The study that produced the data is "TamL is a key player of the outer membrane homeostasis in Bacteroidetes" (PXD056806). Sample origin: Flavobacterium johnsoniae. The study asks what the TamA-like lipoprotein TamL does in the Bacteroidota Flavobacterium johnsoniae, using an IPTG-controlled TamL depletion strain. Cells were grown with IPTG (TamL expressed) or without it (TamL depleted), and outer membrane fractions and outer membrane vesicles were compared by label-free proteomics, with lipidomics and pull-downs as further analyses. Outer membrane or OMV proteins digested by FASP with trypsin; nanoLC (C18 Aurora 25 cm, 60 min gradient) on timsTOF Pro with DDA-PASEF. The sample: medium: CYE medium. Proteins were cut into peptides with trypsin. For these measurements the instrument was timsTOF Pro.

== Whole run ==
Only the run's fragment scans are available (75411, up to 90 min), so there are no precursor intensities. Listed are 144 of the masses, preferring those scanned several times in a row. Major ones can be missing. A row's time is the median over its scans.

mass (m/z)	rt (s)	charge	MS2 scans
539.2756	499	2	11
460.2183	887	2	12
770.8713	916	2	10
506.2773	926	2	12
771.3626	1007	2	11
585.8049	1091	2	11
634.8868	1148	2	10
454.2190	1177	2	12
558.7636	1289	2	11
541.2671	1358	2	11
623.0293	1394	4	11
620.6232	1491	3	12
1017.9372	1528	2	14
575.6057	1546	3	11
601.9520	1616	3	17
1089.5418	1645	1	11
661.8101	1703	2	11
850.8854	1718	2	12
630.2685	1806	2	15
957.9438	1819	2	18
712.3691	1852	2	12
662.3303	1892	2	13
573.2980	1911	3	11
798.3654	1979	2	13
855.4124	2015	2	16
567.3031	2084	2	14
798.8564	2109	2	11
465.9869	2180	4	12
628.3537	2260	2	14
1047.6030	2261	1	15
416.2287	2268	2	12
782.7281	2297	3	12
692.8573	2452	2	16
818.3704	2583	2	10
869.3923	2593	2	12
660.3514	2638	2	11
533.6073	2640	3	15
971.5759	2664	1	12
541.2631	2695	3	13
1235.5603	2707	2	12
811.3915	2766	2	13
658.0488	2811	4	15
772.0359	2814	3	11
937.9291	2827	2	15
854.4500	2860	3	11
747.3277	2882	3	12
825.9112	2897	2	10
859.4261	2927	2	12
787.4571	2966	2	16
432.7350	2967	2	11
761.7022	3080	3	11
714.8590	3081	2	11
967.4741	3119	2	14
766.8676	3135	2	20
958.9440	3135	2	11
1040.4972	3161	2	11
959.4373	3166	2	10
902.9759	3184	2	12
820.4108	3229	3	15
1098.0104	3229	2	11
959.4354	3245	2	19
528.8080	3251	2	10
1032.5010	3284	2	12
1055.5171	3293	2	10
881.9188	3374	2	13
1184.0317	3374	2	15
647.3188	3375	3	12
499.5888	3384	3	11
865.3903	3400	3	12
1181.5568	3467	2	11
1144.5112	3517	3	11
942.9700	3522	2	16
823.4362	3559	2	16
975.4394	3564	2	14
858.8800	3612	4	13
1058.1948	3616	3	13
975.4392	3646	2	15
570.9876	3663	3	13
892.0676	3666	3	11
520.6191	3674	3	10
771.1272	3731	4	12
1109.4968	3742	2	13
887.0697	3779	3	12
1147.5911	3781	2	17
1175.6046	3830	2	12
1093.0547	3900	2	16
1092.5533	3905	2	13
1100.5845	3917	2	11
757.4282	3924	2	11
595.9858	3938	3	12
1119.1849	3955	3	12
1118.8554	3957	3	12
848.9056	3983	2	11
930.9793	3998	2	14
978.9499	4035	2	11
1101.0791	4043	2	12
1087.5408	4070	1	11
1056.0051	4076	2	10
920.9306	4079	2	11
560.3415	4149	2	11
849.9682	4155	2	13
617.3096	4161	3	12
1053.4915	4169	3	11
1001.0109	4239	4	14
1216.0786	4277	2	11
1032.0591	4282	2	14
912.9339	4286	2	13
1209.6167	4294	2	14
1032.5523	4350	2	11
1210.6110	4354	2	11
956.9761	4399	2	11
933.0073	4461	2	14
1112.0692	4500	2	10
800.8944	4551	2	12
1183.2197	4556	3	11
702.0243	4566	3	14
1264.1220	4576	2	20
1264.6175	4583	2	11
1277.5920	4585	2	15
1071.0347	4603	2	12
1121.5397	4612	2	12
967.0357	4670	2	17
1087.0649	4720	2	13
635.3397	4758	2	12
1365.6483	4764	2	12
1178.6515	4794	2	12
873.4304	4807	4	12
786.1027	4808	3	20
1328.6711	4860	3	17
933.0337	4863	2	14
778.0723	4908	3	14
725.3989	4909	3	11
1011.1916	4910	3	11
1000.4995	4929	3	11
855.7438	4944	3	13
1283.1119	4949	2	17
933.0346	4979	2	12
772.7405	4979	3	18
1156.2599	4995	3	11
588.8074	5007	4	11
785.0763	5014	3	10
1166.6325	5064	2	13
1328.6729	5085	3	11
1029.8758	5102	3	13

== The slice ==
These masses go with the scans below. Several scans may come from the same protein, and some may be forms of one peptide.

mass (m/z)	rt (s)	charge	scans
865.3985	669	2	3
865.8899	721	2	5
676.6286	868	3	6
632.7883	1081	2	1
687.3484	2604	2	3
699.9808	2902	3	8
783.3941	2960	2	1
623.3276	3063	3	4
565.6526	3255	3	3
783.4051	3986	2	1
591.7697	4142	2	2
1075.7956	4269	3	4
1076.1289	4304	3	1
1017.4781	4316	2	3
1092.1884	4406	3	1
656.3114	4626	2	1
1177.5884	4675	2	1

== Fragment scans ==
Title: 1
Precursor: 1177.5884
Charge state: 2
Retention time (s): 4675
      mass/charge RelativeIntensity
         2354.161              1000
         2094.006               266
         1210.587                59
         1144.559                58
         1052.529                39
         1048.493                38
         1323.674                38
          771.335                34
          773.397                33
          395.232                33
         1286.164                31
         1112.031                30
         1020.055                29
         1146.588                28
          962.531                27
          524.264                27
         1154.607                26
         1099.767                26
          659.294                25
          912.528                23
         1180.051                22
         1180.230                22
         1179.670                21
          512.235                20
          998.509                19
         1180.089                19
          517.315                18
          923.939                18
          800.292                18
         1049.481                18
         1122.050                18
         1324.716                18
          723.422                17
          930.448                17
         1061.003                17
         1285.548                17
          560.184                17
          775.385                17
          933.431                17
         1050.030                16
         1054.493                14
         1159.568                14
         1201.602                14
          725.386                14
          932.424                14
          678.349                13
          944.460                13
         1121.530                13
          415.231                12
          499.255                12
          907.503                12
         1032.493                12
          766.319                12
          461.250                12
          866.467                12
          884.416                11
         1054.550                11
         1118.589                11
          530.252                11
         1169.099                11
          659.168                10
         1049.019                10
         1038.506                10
Candidates:
  LFPGDEIC(cam)VIGTDAQITEFTK, firm, 99%
Protein: Transporter, CPA2 family (SAMN05444388_102598, A0A1M6WLL9)
Peaks accounted for:
y3: 395.232
b4: 415.231
internal PGDEI: 512.235
y4: 524.264
b5: 530.252
b6: 659.294
y7: 866.467
b8: 932.424
y19-H2O 2+: 1038.506
y9: 1052.529
y20-H2O 2+: 1112.031
b10: 1144.559
b11: 1201.602
y11: 1210.587
y12: 1323.674
y19: 2094.006
parent: 2354.161

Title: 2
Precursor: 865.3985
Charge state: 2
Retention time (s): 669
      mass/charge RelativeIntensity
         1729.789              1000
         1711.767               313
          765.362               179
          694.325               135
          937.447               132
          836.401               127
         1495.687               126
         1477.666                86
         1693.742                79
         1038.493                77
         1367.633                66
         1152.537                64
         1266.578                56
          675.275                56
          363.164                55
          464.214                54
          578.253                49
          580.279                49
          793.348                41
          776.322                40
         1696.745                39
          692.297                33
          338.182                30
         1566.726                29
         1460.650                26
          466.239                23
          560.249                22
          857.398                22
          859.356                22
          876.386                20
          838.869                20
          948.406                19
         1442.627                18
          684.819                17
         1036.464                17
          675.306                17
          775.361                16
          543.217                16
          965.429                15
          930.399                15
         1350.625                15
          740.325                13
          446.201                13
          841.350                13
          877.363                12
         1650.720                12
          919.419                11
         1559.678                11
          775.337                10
Candidates:
  YAQTNNTTAANNQYR, firm, 99%
Protein: Vitellogenin II (SAMN05444388_102518, A0A1M5JG88)
Peaks accounted for:
y2: 338.182
b3: 363.164
b4-H2O: 446.201
b4: 464.214
y3: 466.239
b5-H2O: 560.249
b5: 578.253
y4: 580.279
b6-NH3: 675.275
y12-H2O 2+: 675.306
b6: 692.297
y5: 694.325
y6: 765.362
b7-H2O: 775.337
b7-NH3: 776.322
b7: 793.348
y7: 836.401
b8-H2O: 876.386
b8-NH3: 877.363
y8: 937.447
b9-NH3: 948.406
b9: 965.429
b10: 1036.464
y9: 1038.493
y10: 1152.537
y11: 1266.578
y12: 1367.633
y13-H2O: 1477.666
y13: 1495.687
y14: 1566.726
parent: 1729.789

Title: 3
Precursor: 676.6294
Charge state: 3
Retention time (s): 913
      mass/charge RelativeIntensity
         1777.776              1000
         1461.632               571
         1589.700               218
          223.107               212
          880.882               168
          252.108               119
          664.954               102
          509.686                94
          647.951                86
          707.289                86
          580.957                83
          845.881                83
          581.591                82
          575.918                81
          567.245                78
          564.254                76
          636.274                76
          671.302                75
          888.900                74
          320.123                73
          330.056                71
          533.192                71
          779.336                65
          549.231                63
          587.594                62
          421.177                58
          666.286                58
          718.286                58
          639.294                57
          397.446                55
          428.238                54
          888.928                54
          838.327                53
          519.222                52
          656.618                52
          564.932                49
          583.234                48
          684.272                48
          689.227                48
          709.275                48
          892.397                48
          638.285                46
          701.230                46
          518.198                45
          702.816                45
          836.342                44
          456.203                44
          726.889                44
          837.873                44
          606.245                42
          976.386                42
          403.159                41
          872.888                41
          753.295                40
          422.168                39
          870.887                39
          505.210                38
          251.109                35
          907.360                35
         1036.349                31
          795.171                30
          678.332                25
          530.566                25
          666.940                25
Candidates:
  SYSTQGQ(deam)NSTYDYSNRR, fair, 80%
  SYSTQGQN(deam)STYDYSNRR, speculative, 5%
The doubt is over which residue is modified.
Protein: Vitellogenin II (SAMN05444388_102518, A0A1M5JG88)
Peaks accounted for, assuming the first:
a2: 223.107
b3-H2O: 320.123
b4-H2O: 421.177
y3-NH3: 428.238
b5-H2O: 549.231
y14 3+: 564.254
b5: 567.245
b6-H2O: 606.245
y10 2+: 638.285
y5-NH3: 678.332
y11 2+: 702.816
b7: 753.295
y14 2+: 845.881
y15-NH3 2+: 880.882
y12: 1461.632
y13: 1589.700
y15: 1777.776

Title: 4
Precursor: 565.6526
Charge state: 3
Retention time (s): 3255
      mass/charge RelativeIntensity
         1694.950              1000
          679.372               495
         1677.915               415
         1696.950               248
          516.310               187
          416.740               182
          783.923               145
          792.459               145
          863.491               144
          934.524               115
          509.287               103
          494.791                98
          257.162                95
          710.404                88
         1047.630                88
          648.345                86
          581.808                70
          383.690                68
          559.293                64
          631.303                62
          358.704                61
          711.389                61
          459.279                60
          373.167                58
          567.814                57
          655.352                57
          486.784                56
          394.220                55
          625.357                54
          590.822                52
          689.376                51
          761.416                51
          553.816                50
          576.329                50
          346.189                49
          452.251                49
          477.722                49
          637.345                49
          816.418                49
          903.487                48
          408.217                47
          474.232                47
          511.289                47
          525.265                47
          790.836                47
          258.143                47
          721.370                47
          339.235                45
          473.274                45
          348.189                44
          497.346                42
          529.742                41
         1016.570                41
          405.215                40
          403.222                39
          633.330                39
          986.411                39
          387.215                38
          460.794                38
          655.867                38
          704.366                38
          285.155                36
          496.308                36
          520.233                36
Candidates:
  KFEDKLAALYIQQK, firm, 99%
Protein: Pyruvate dehydrogenase E1 component subunit alpha (pdhA, A0A1M5GET3)
Peaks accounted for:
y2-NH3: 258.143
internal ALY: 348.189
internal EDK: 373.167
y3: 403.222
b3: 405.215
b7-NH3 2+: 408.217
b7 2+: 416.740
b8 2+: 452.251
y4: 516.310
b4: 520.233
b10-NH3 2+: 581.808
b5-NH3: 631.303
y11-NH3 2+: 637.345
b5: 648.345
y5: 679.372
y12 2+: 710.404
b6: 761.416
y13 2+: 783.923
y6: 792.459
y7: 863.491
b8: 903.487
y8: 934.524
b9: 1016.570
y9: 1047.630

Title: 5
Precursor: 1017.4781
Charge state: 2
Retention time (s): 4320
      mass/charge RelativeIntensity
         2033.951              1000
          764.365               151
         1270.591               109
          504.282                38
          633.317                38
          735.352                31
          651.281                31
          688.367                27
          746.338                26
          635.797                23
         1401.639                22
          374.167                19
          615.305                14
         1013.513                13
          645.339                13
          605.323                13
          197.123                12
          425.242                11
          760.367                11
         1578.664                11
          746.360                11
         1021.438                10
Candidates:
  LGLGYEMPC(cam)GPVDGMNPVK, good, 90%
Protein: Pyruvate dehydrogenase E1 component subunit alpha (pdhA, A0A1M5GET3)
Peaks accounted for:
b5: 504.282
b6-H2O: 615.305
b6: 633.317
y12 2+: 635.797
y6: 645.339
b7-H2O: 746.360
y7: 760.367
b7: 764.365
y10: 1013.513
b9: 1021.438
y12: 1270.591
y13: 1401.639
parent: 2033.951

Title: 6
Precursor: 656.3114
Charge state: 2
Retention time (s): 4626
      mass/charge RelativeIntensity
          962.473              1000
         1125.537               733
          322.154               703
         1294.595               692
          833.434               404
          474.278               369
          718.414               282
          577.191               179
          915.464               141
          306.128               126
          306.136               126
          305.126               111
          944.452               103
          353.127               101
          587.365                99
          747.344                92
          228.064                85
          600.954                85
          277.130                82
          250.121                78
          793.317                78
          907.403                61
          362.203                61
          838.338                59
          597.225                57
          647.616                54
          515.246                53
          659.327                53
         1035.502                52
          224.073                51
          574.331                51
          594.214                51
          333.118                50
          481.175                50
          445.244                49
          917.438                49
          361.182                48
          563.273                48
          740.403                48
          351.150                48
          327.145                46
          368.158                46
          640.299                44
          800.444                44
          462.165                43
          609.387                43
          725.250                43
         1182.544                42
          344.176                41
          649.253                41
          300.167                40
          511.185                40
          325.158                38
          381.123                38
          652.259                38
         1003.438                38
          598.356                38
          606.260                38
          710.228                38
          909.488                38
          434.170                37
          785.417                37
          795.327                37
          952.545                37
Candidates:
  WYEDMLLWR, firm, 99%
Protein: Pyruvate dehydrogenase E1 component subunit alpha (pdhA, A0A1M5GET3)
Peaks accounted for:
internal LW: 300.167
a2: 322.154
y2-NH3: 344.176
y3: 474.278
y8 2+: 563.273
y4: 587.365
b4: 594.214
y5: 718.414
b5: 725.250
y6: 833.434
b6: 838.338
y7-H2O: 944.452
y7: 962.473
y8: 1125.537

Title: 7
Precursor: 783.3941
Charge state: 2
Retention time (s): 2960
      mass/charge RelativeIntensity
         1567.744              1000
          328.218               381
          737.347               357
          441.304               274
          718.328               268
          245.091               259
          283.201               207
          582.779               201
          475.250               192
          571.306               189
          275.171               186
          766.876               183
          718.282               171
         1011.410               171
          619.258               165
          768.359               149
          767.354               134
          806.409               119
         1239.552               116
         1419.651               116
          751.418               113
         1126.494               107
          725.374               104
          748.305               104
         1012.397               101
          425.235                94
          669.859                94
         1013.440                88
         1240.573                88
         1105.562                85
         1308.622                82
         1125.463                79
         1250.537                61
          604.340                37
Candidates:
  TLILNEDYEEAQK, good, 90%
Protein: Uncharacterized protein (Fjoh_3455, A5FE98)
Peaks accounted for:
y2: 275.171
b3: 328.218
b4: 441.304
y4: 475.250
y6: 767.354
y8: 1011.410
y9: 1125.463
b12: 1419.651

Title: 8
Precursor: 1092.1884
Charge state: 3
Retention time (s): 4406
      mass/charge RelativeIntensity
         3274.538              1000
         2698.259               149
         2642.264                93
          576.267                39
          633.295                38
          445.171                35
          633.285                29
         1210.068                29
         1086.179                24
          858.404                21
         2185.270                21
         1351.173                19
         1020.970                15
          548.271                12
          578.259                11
Candidates:
  TMTEIGPGATIYSYGEHPYVWN(deam)GTASTLTR, speculative, 35%
  TMTEIGPGATIYSYGEHPYVWNGTASTLTR selected as M+1, speculative, 10%
  other, tentative, 55%
A deamidated peptide is hard to tell from a heavier isotope of the unmodified one.
Protein: Hypothetical lipoprotein (Fjoh_3180, A5FF18), if the peptide is right
Peaks accounted for, assuming the first:
b4-H2O: 445.171
b5: 576.267
b6: 633.295
b9: 858.404
parent-H2O 3+: 1086.179
y24: 2642.264
b25: 2698.259
parent: 3274.538

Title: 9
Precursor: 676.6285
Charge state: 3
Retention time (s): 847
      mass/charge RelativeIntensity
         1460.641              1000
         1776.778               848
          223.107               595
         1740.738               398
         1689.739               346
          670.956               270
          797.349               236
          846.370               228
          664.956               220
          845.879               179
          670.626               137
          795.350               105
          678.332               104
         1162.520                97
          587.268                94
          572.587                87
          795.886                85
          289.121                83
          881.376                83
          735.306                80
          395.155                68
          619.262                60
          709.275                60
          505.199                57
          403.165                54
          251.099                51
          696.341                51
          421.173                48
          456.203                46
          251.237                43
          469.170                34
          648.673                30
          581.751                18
Candidates:
  SYSTQGQNSTYDYSN(deam)RR, tentative, 55%
  SYSTQ(deam)GQNSTYDYSNRR, speculative, 15%
  SYSTQGQN(deam)STYDYSNRR, speculative, 5%
  other, speculative, 25%
The doubt is over which residue is modified.
Protein: Vitellogenin II (SAMN05444388_102518, A0A1M5JG88), if the peptide is right
Peaks accounted for, assuming the first:
a2: 223.107
b2: 251.099
b4-H2O: 421.173
y9 2+: 581.751
parent-H2O 3+: 670.626
parent-NH3 3+: 670.956
y5-H2O: 678.332
y5: 696.341
b7-NH3: 735.306
y13 2+: 795.350
y14 2+: 845.879
y9: 1162.520

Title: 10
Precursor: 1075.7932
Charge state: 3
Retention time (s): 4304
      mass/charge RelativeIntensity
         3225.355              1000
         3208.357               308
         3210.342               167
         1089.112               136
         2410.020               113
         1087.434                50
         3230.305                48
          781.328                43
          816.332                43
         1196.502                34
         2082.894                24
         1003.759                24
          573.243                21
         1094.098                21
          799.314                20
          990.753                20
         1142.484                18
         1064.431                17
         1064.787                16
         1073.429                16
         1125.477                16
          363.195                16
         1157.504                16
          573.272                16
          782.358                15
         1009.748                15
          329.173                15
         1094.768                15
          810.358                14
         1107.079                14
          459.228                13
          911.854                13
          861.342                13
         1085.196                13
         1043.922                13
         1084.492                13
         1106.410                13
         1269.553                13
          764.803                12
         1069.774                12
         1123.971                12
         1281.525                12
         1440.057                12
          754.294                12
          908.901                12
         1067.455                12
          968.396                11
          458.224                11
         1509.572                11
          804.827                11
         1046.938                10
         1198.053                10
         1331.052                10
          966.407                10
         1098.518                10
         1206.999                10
Candidates:
  SLQEDDQPTEIFTDVDNYGNYSESDSTR, good, 90%
Protein: Vitellogenin II (SAMN05444388_102518, A0A1M5JG88)
Peaks accounted for:
y3: 363.195
b4: 458.224
b5: 573.243
y13 2+: 754.294
y7: 781.328
b7-NH3: 799.314
b7: 816.332
y15 2+: 861.342
y16 2+: 911.854
parent-H2O 3+: 1069.774
b10-H2O: 1125.477
y21-H2O 2+: 1196.502
y22 2+: 1269.553
y25-H2O 2+: 1440.057
y18: 2082.894
y21: 2410.020
parent: 3225.355

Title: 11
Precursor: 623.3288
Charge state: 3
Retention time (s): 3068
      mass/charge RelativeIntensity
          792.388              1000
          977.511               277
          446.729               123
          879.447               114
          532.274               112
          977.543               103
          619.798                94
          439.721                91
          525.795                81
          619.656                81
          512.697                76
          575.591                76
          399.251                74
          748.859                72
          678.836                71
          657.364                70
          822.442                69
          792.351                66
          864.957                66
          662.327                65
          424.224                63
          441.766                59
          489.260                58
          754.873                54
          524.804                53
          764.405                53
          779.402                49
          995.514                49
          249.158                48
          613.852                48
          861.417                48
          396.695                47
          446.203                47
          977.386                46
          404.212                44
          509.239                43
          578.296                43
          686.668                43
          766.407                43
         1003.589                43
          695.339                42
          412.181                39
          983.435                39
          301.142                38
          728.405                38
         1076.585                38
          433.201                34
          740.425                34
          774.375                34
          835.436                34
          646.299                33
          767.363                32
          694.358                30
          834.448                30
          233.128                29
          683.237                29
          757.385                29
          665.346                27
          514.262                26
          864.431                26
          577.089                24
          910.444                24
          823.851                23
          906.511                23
Candidates:
  AAINAHSVNVVPYVNGDK, firm, 99%
Protein: Hypothetical lipoprotein (Fjoh_3180, A5FF18)
Peaks accounted for:
y7 2+: 396.695
b5-NH3: 424.224
y4: 433.201
b9 2+: 439.721
b10 2+: 489.260
y5-H2O: 514.262
y5: 532.274
b6: 578.296
b7: 665.346
y6: 695.339
b8: 764.405
b15-H2O 2+: 766.407
y7-H2O: 774.375
y7: 792.388
b9-NH3: 861.417
b10: 977.511
b11: 1076.585

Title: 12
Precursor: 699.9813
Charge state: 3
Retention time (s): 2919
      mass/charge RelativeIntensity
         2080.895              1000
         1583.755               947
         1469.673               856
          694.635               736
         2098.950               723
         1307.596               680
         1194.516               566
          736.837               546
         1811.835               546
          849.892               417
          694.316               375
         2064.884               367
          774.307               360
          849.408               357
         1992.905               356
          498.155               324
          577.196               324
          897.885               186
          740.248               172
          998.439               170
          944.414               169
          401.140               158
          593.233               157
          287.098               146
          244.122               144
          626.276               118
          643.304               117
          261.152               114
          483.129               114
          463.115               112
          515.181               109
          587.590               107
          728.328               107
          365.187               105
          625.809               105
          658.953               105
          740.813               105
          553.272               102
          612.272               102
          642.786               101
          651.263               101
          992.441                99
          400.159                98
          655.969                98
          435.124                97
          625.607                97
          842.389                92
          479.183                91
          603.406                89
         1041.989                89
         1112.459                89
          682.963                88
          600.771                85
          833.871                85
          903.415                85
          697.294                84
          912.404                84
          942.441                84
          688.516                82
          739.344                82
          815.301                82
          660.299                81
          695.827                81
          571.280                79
Candidates: no reliable match

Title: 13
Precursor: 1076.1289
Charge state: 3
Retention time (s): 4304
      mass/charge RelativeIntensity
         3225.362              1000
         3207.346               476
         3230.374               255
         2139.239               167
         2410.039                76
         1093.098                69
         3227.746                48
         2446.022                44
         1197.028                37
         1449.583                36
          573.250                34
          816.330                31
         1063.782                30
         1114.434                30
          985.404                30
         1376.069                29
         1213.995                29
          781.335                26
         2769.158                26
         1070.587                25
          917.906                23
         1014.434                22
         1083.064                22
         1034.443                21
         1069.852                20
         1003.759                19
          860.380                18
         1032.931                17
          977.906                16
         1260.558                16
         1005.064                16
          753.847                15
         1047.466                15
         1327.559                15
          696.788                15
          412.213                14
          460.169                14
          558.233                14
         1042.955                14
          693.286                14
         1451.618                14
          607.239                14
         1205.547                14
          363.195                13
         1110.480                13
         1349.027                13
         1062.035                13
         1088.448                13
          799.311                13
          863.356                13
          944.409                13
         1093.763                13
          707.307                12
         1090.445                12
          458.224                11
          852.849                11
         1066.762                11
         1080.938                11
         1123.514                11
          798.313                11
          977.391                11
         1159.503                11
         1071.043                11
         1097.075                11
Candidates:
  SLQEDDQPTEIFTDVDNYGNYSESDSTR selected as M+1, good, 90%
Protein: Vitellogenin II (SAMN05444388_102518, A0A1M5JG88)
Peaks accounted for:
y3: 363.195
b4: 458.224
y10 2+: 558.233
b5: 573.250
y12 2+: 696.788
y7: 781.335
b7-H2O: 798.313
b7-NH3: 799.311
b7: 816.330
y15-NH3 2+: 852.849
y8: 944.409
y17 2+: 985.404
b9: 1014.434
y18-H2O 2+: 1032.931
y21-NH3 2+: 1197.028
y22-H2O 2+: 1260.558
y24-NH3 2+: 1376.069
y21: 2410.039
parent: 3225.362

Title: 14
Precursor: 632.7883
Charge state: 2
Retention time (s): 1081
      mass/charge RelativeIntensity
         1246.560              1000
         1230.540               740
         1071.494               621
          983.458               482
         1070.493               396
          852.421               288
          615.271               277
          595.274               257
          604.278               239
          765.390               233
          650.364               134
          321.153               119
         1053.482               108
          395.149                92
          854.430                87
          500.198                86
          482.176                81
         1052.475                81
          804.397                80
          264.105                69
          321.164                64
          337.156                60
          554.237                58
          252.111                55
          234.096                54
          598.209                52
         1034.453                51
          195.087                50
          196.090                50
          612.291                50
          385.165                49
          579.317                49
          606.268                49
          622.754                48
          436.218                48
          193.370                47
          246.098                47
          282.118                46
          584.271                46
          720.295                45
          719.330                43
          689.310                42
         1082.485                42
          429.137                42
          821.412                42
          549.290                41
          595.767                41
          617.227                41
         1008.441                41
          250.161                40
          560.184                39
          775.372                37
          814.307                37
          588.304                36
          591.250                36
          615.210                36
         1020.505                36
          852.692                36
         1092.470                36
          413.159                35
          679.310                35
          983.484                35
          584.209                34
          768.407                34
Candidates:
  GHSMSDAQLYR, firm, 99%
Protein: Pyruvate dehydrogenase E1 component subunit alpha (pdhA, A0A1M5GET3)
Peaks accounted for:
b2: 195.087
b3-H2O: 264.105
b3: 282.118
y2-NH3: 321.153
a4: 385.165
b4-H2O: 395.149
b4: 413.159
b5-H2O: 482.176
b5: 500.198
y4: 579.317
y10-H2O 2+: 595.274
y10-NH3 2+: 595.767
y10 2+: 604.278
b6: 615.210
y5: 650.364
y6: 765.390
b8: 814.307
y7: 852.421
y8: 983.458
y9-H2O: 1052.475
y9-NH3: 1053.482
y9: 1070.493

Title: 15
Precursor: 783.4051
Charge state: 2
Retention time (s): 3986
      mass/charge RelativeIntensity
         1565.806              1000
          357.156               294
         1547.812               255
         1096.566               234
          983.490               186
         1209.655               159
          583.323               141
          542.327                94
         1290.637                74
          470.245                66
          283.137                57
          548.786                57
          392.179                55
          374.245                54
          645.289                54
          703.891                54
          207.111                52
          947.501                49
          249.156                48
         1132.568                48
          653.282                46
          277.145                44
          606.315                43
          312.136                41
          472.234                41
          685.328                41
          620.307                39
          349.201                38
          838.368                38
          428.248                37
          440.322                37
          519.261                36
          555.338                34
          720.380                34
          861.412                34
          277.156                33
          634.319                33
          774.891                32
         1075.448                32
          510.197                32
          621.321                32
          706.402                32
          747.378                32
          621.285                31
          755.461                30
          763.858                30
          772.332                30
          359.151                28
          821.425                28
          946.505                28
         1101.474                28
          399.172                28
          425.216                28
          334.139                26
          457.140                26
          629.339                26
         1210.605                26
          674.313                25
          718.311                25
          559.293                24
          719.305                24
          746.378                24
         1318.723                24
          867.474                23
Candidates:
  C(cam)PVILYDYPANIK, firm, 99%
Protein: Asparagine--tRNA ligase (asnC, A5FME6)
Peaks accounted for:
internal PAN: 283.137
b3: 357.156
y3: 374.245
internal LYD: 392.179
y4-NH3: 428.248
b4: 470.245
y5: 542.327
y9 2+: 548.786
b5: 583.323
b6: 746.378
parent-NH3 2+: 774.891
b7: 861.412
y8: 983.490
y9: 1096.566
y10: 1209.655
parent: 1565.806

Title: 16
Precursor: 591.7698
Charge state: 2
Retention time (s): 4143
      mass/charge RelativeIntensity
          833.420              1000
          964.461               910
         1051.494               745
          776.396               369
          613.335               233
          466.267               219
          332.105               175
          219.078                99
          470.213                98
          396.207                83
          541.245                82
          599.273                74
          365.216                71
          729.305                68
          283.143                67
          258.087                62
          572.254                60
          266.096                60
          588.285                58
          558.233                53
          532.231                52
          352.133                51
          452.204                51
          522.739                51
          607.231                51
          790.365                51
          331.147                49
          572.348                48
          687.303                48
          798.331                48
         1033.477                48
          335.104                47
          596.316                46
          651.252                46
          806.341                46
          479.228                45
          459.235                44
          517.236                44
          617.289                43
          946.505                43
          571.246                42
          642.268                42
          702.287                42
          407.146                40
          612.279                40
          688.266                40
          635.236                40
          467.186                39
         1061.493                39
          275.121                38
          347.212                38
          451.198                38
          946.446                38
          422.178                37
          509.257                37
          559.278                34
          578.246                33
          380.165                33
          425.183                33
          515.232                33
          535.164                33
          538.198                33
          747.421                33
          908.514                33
Candidates:
  MSMGYFTFAK, firm, 99%
Protein: Hypothetical lipoprotein (Fjoh_3180, A5FF18)
Peaks accounted for:
b2: 219.078
internal MGY: 352.133
y3: 365.216
b4: 407.146
y4: 466.267
y5: 613.335
y6: 776.396
y7: 833.420
y8-H2O: 946.446
y8: 964.461
y9-H2O: 1033.477
y9: 1051.494

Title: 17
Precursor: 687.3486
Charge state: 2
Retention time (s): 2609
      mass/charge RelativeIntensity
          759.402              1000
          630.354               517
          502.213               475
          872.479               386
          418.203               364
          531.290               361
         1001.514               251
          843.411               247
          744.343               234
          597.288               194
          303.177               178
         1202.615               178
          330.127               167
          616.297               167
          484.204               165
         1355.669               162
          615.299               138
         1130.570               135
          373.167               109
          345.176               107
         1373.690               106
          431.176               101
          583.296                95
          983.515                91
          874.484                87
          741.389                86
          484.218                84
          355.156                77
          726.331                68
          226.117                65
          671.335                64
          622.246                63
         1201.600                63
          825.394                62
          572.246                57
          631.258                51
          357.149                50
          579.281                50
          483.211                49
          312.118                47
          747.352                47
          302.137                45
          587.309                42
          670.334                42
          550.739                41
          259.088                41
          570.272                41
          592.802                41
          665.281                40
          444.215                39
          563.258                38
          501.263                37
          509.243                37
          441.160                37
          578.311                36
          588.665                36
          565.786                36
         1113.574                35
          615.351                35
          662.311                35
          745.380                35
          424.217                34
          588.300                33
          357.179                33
Candidates:
  ATAEEIEVIDQR, firm, 99%
Protein: Pyruvate dehydrogenase E1 component subunit alpha (pdhA, A0A1M5GET3)
Peaks accounted for:
b3-H2O: 226.117
y2: 303.177
internal AEE-H2O: 312.118
internal AEE: 330.127
a4: 345.176
b4-H2O: 355.156
b4: 373.167
y3: 418.203
internal TAEE: 431.176
b5-H2O: 484.204
y8 2+: 501.263
b5: 502.213
y4: 531.290
y9 2+: 565.786
y10-NH3 2+: 592.802
b6-H2O: 597.288
b6: 615.299
y5: 630.354
b7-H2O: 726.331
y6-H2O: 741.389
b7: 744.343
y6: 759.402
b8-H2O: 825.394
b8: 843.411
y7: 872.479
y8-H2O: 983.515
y8: 1001.514
y9: 1130.570
y10: 1201.600
parent: 1373.690

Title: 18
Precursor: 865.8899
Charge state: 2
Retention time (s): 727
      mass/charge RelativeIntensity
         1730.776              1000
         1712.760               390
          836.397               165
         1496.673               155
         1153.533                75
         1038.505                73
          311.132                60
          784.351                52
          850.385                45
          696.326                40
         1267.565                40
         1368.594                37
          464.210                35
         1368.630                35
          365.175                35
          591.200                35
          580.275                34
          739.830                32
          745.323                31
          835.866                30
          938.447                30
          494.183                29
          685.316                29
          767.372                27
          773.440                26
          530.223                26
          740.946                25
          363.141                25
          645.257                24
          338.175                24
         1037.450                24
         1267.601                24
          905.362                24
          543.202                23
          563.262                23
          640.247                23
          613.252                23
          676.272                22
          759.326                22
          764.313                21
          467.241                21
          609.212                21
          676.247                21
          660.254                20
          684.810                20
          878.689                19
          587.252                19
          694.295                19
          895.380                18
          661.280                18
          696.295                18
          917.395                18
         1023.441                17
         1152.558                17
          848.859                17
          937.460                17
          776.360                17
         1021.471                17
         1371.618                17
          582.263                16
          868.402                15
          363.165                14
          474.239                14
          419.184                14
Against scan 2, this peptide measures about 0.98 Da heavier. Recurring here: that scan's b3, b4, y4, y7, y8 and y9. Moved by the same mass: that scan's b10 to 1037.450, y10 to 1153.533, y11 to 1267.565, y12 to 1368.630, y13 to 1496.673.
Candidates:
  YAQTNN(deam)TTAANNQYR, good, 90%
  YAQTN(deam)NTTAANNQYR, speculative, 5%
The doubt is over which residue is modified.
Protein: Vitellogenin II (SAMN05444388_102518, A0A1M5JG88)
Peaks accounted for, assuming the first:
b3: 363.165
b4: 464.210
y4-NH3: 563.262
y4: 580.275
b6-NH3: 676.247
y12 2+: 684.810
y12 2+ 13C: 685.316
y13-H2O 2+: 739.830
y14 2+: 784.351
y7: 836.397
b8: 895.380
y8: 937.460
y9-NH3: 1021.471
b10: 1037.450
y9: 1038.505
y10: 1153.533
y11: 1267.565
y12: 1368.630
y13: 1496.673
parent: 1730.776

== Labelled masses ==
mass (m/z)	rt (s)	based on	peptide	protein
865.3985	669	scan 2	YAQTNNTTAANNQYR	Vitellogenin II (A0A1M5JG88)
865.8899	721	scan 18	YAQTNN(deam)TTAANNQYR (site uncertain)	Vitellogenin II (A0A1M5JG88)
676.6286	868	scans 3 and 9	SYSTQGQ(deam)NSTYDYSNRR (site uncertain)	Vitellogenin II (A0A1M5JG88)
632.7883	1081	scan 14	GHSMSDAQLYR	pdhA
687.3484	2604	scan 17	ATAEEIEVIDQR	pdhA
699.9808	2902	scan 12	no label	-
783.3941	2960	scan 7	TLILNEDYEEAQK	Uncharacterized protein (A5FE98)
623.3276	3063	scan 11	AAINAHSVNVVPYVNGDK	Hypothetical lipoprotein (A5FF18)
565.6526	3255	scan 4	KFEDKLAALYIQQK	pdhA
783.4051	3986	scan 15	C(cam)PVILYDYPANIK	asnC
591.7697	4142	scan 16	MSMGYFTFAK	Hypothetical lipoprotein (A5FF18)
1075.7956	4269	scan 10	SLQEDDQPTEIFTDVDNYGNYSESDSTR	Vitellogenin II (A0A1M5JG88)
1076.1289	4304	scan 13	SLQEDDQPTEIFTDVDNYGNYSESDSTR selected as M+1	Vitellogenin II (A0A1M5JG88)
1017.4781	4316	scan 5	LGLGYEMPC(cam)GPVDGMNPVK	pdhA
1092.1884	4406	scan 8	TMTEIGPGATIYSYGEHPYVWN(deam)GTASTLTR (only a guess)	Hypothetical lipoprotein (A5FF18), if the peptide is right
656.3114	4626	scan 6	WYEDMLLWR	pdhA
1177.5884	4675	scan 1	LFPGDEIC(cam)VIGTDAQITEFTK	Transporter, CPA2 family (A0A1M6WLL9)

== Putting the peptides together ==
- Scans 2, 3, 10, 13 and 18: 3 peptides of Vitellogenin II (SAMN05444388_102518, A0A1M5JG88). These scans cover residues 49-63, 68-95 and 268-284 of its 343 residues. Scan 9 may belong here too.
- Scans 4, 5, 6, 14 and 17: 5 peptides of Pyruvate dehydrogenase E1 component subunit alpha (pdhA, A0A1M5GET3). These scans cover residues 12-34, 196-214, 244-254 and 281-292 of its 332 residues.
- Scans 11 and 16: 2 peptides of Hypothetical lipoprotein (Fjoh_3180, A5FF18). These scans cover residues 229-238 and 289-306 of its 407 residues. Scan 8 may belong here too.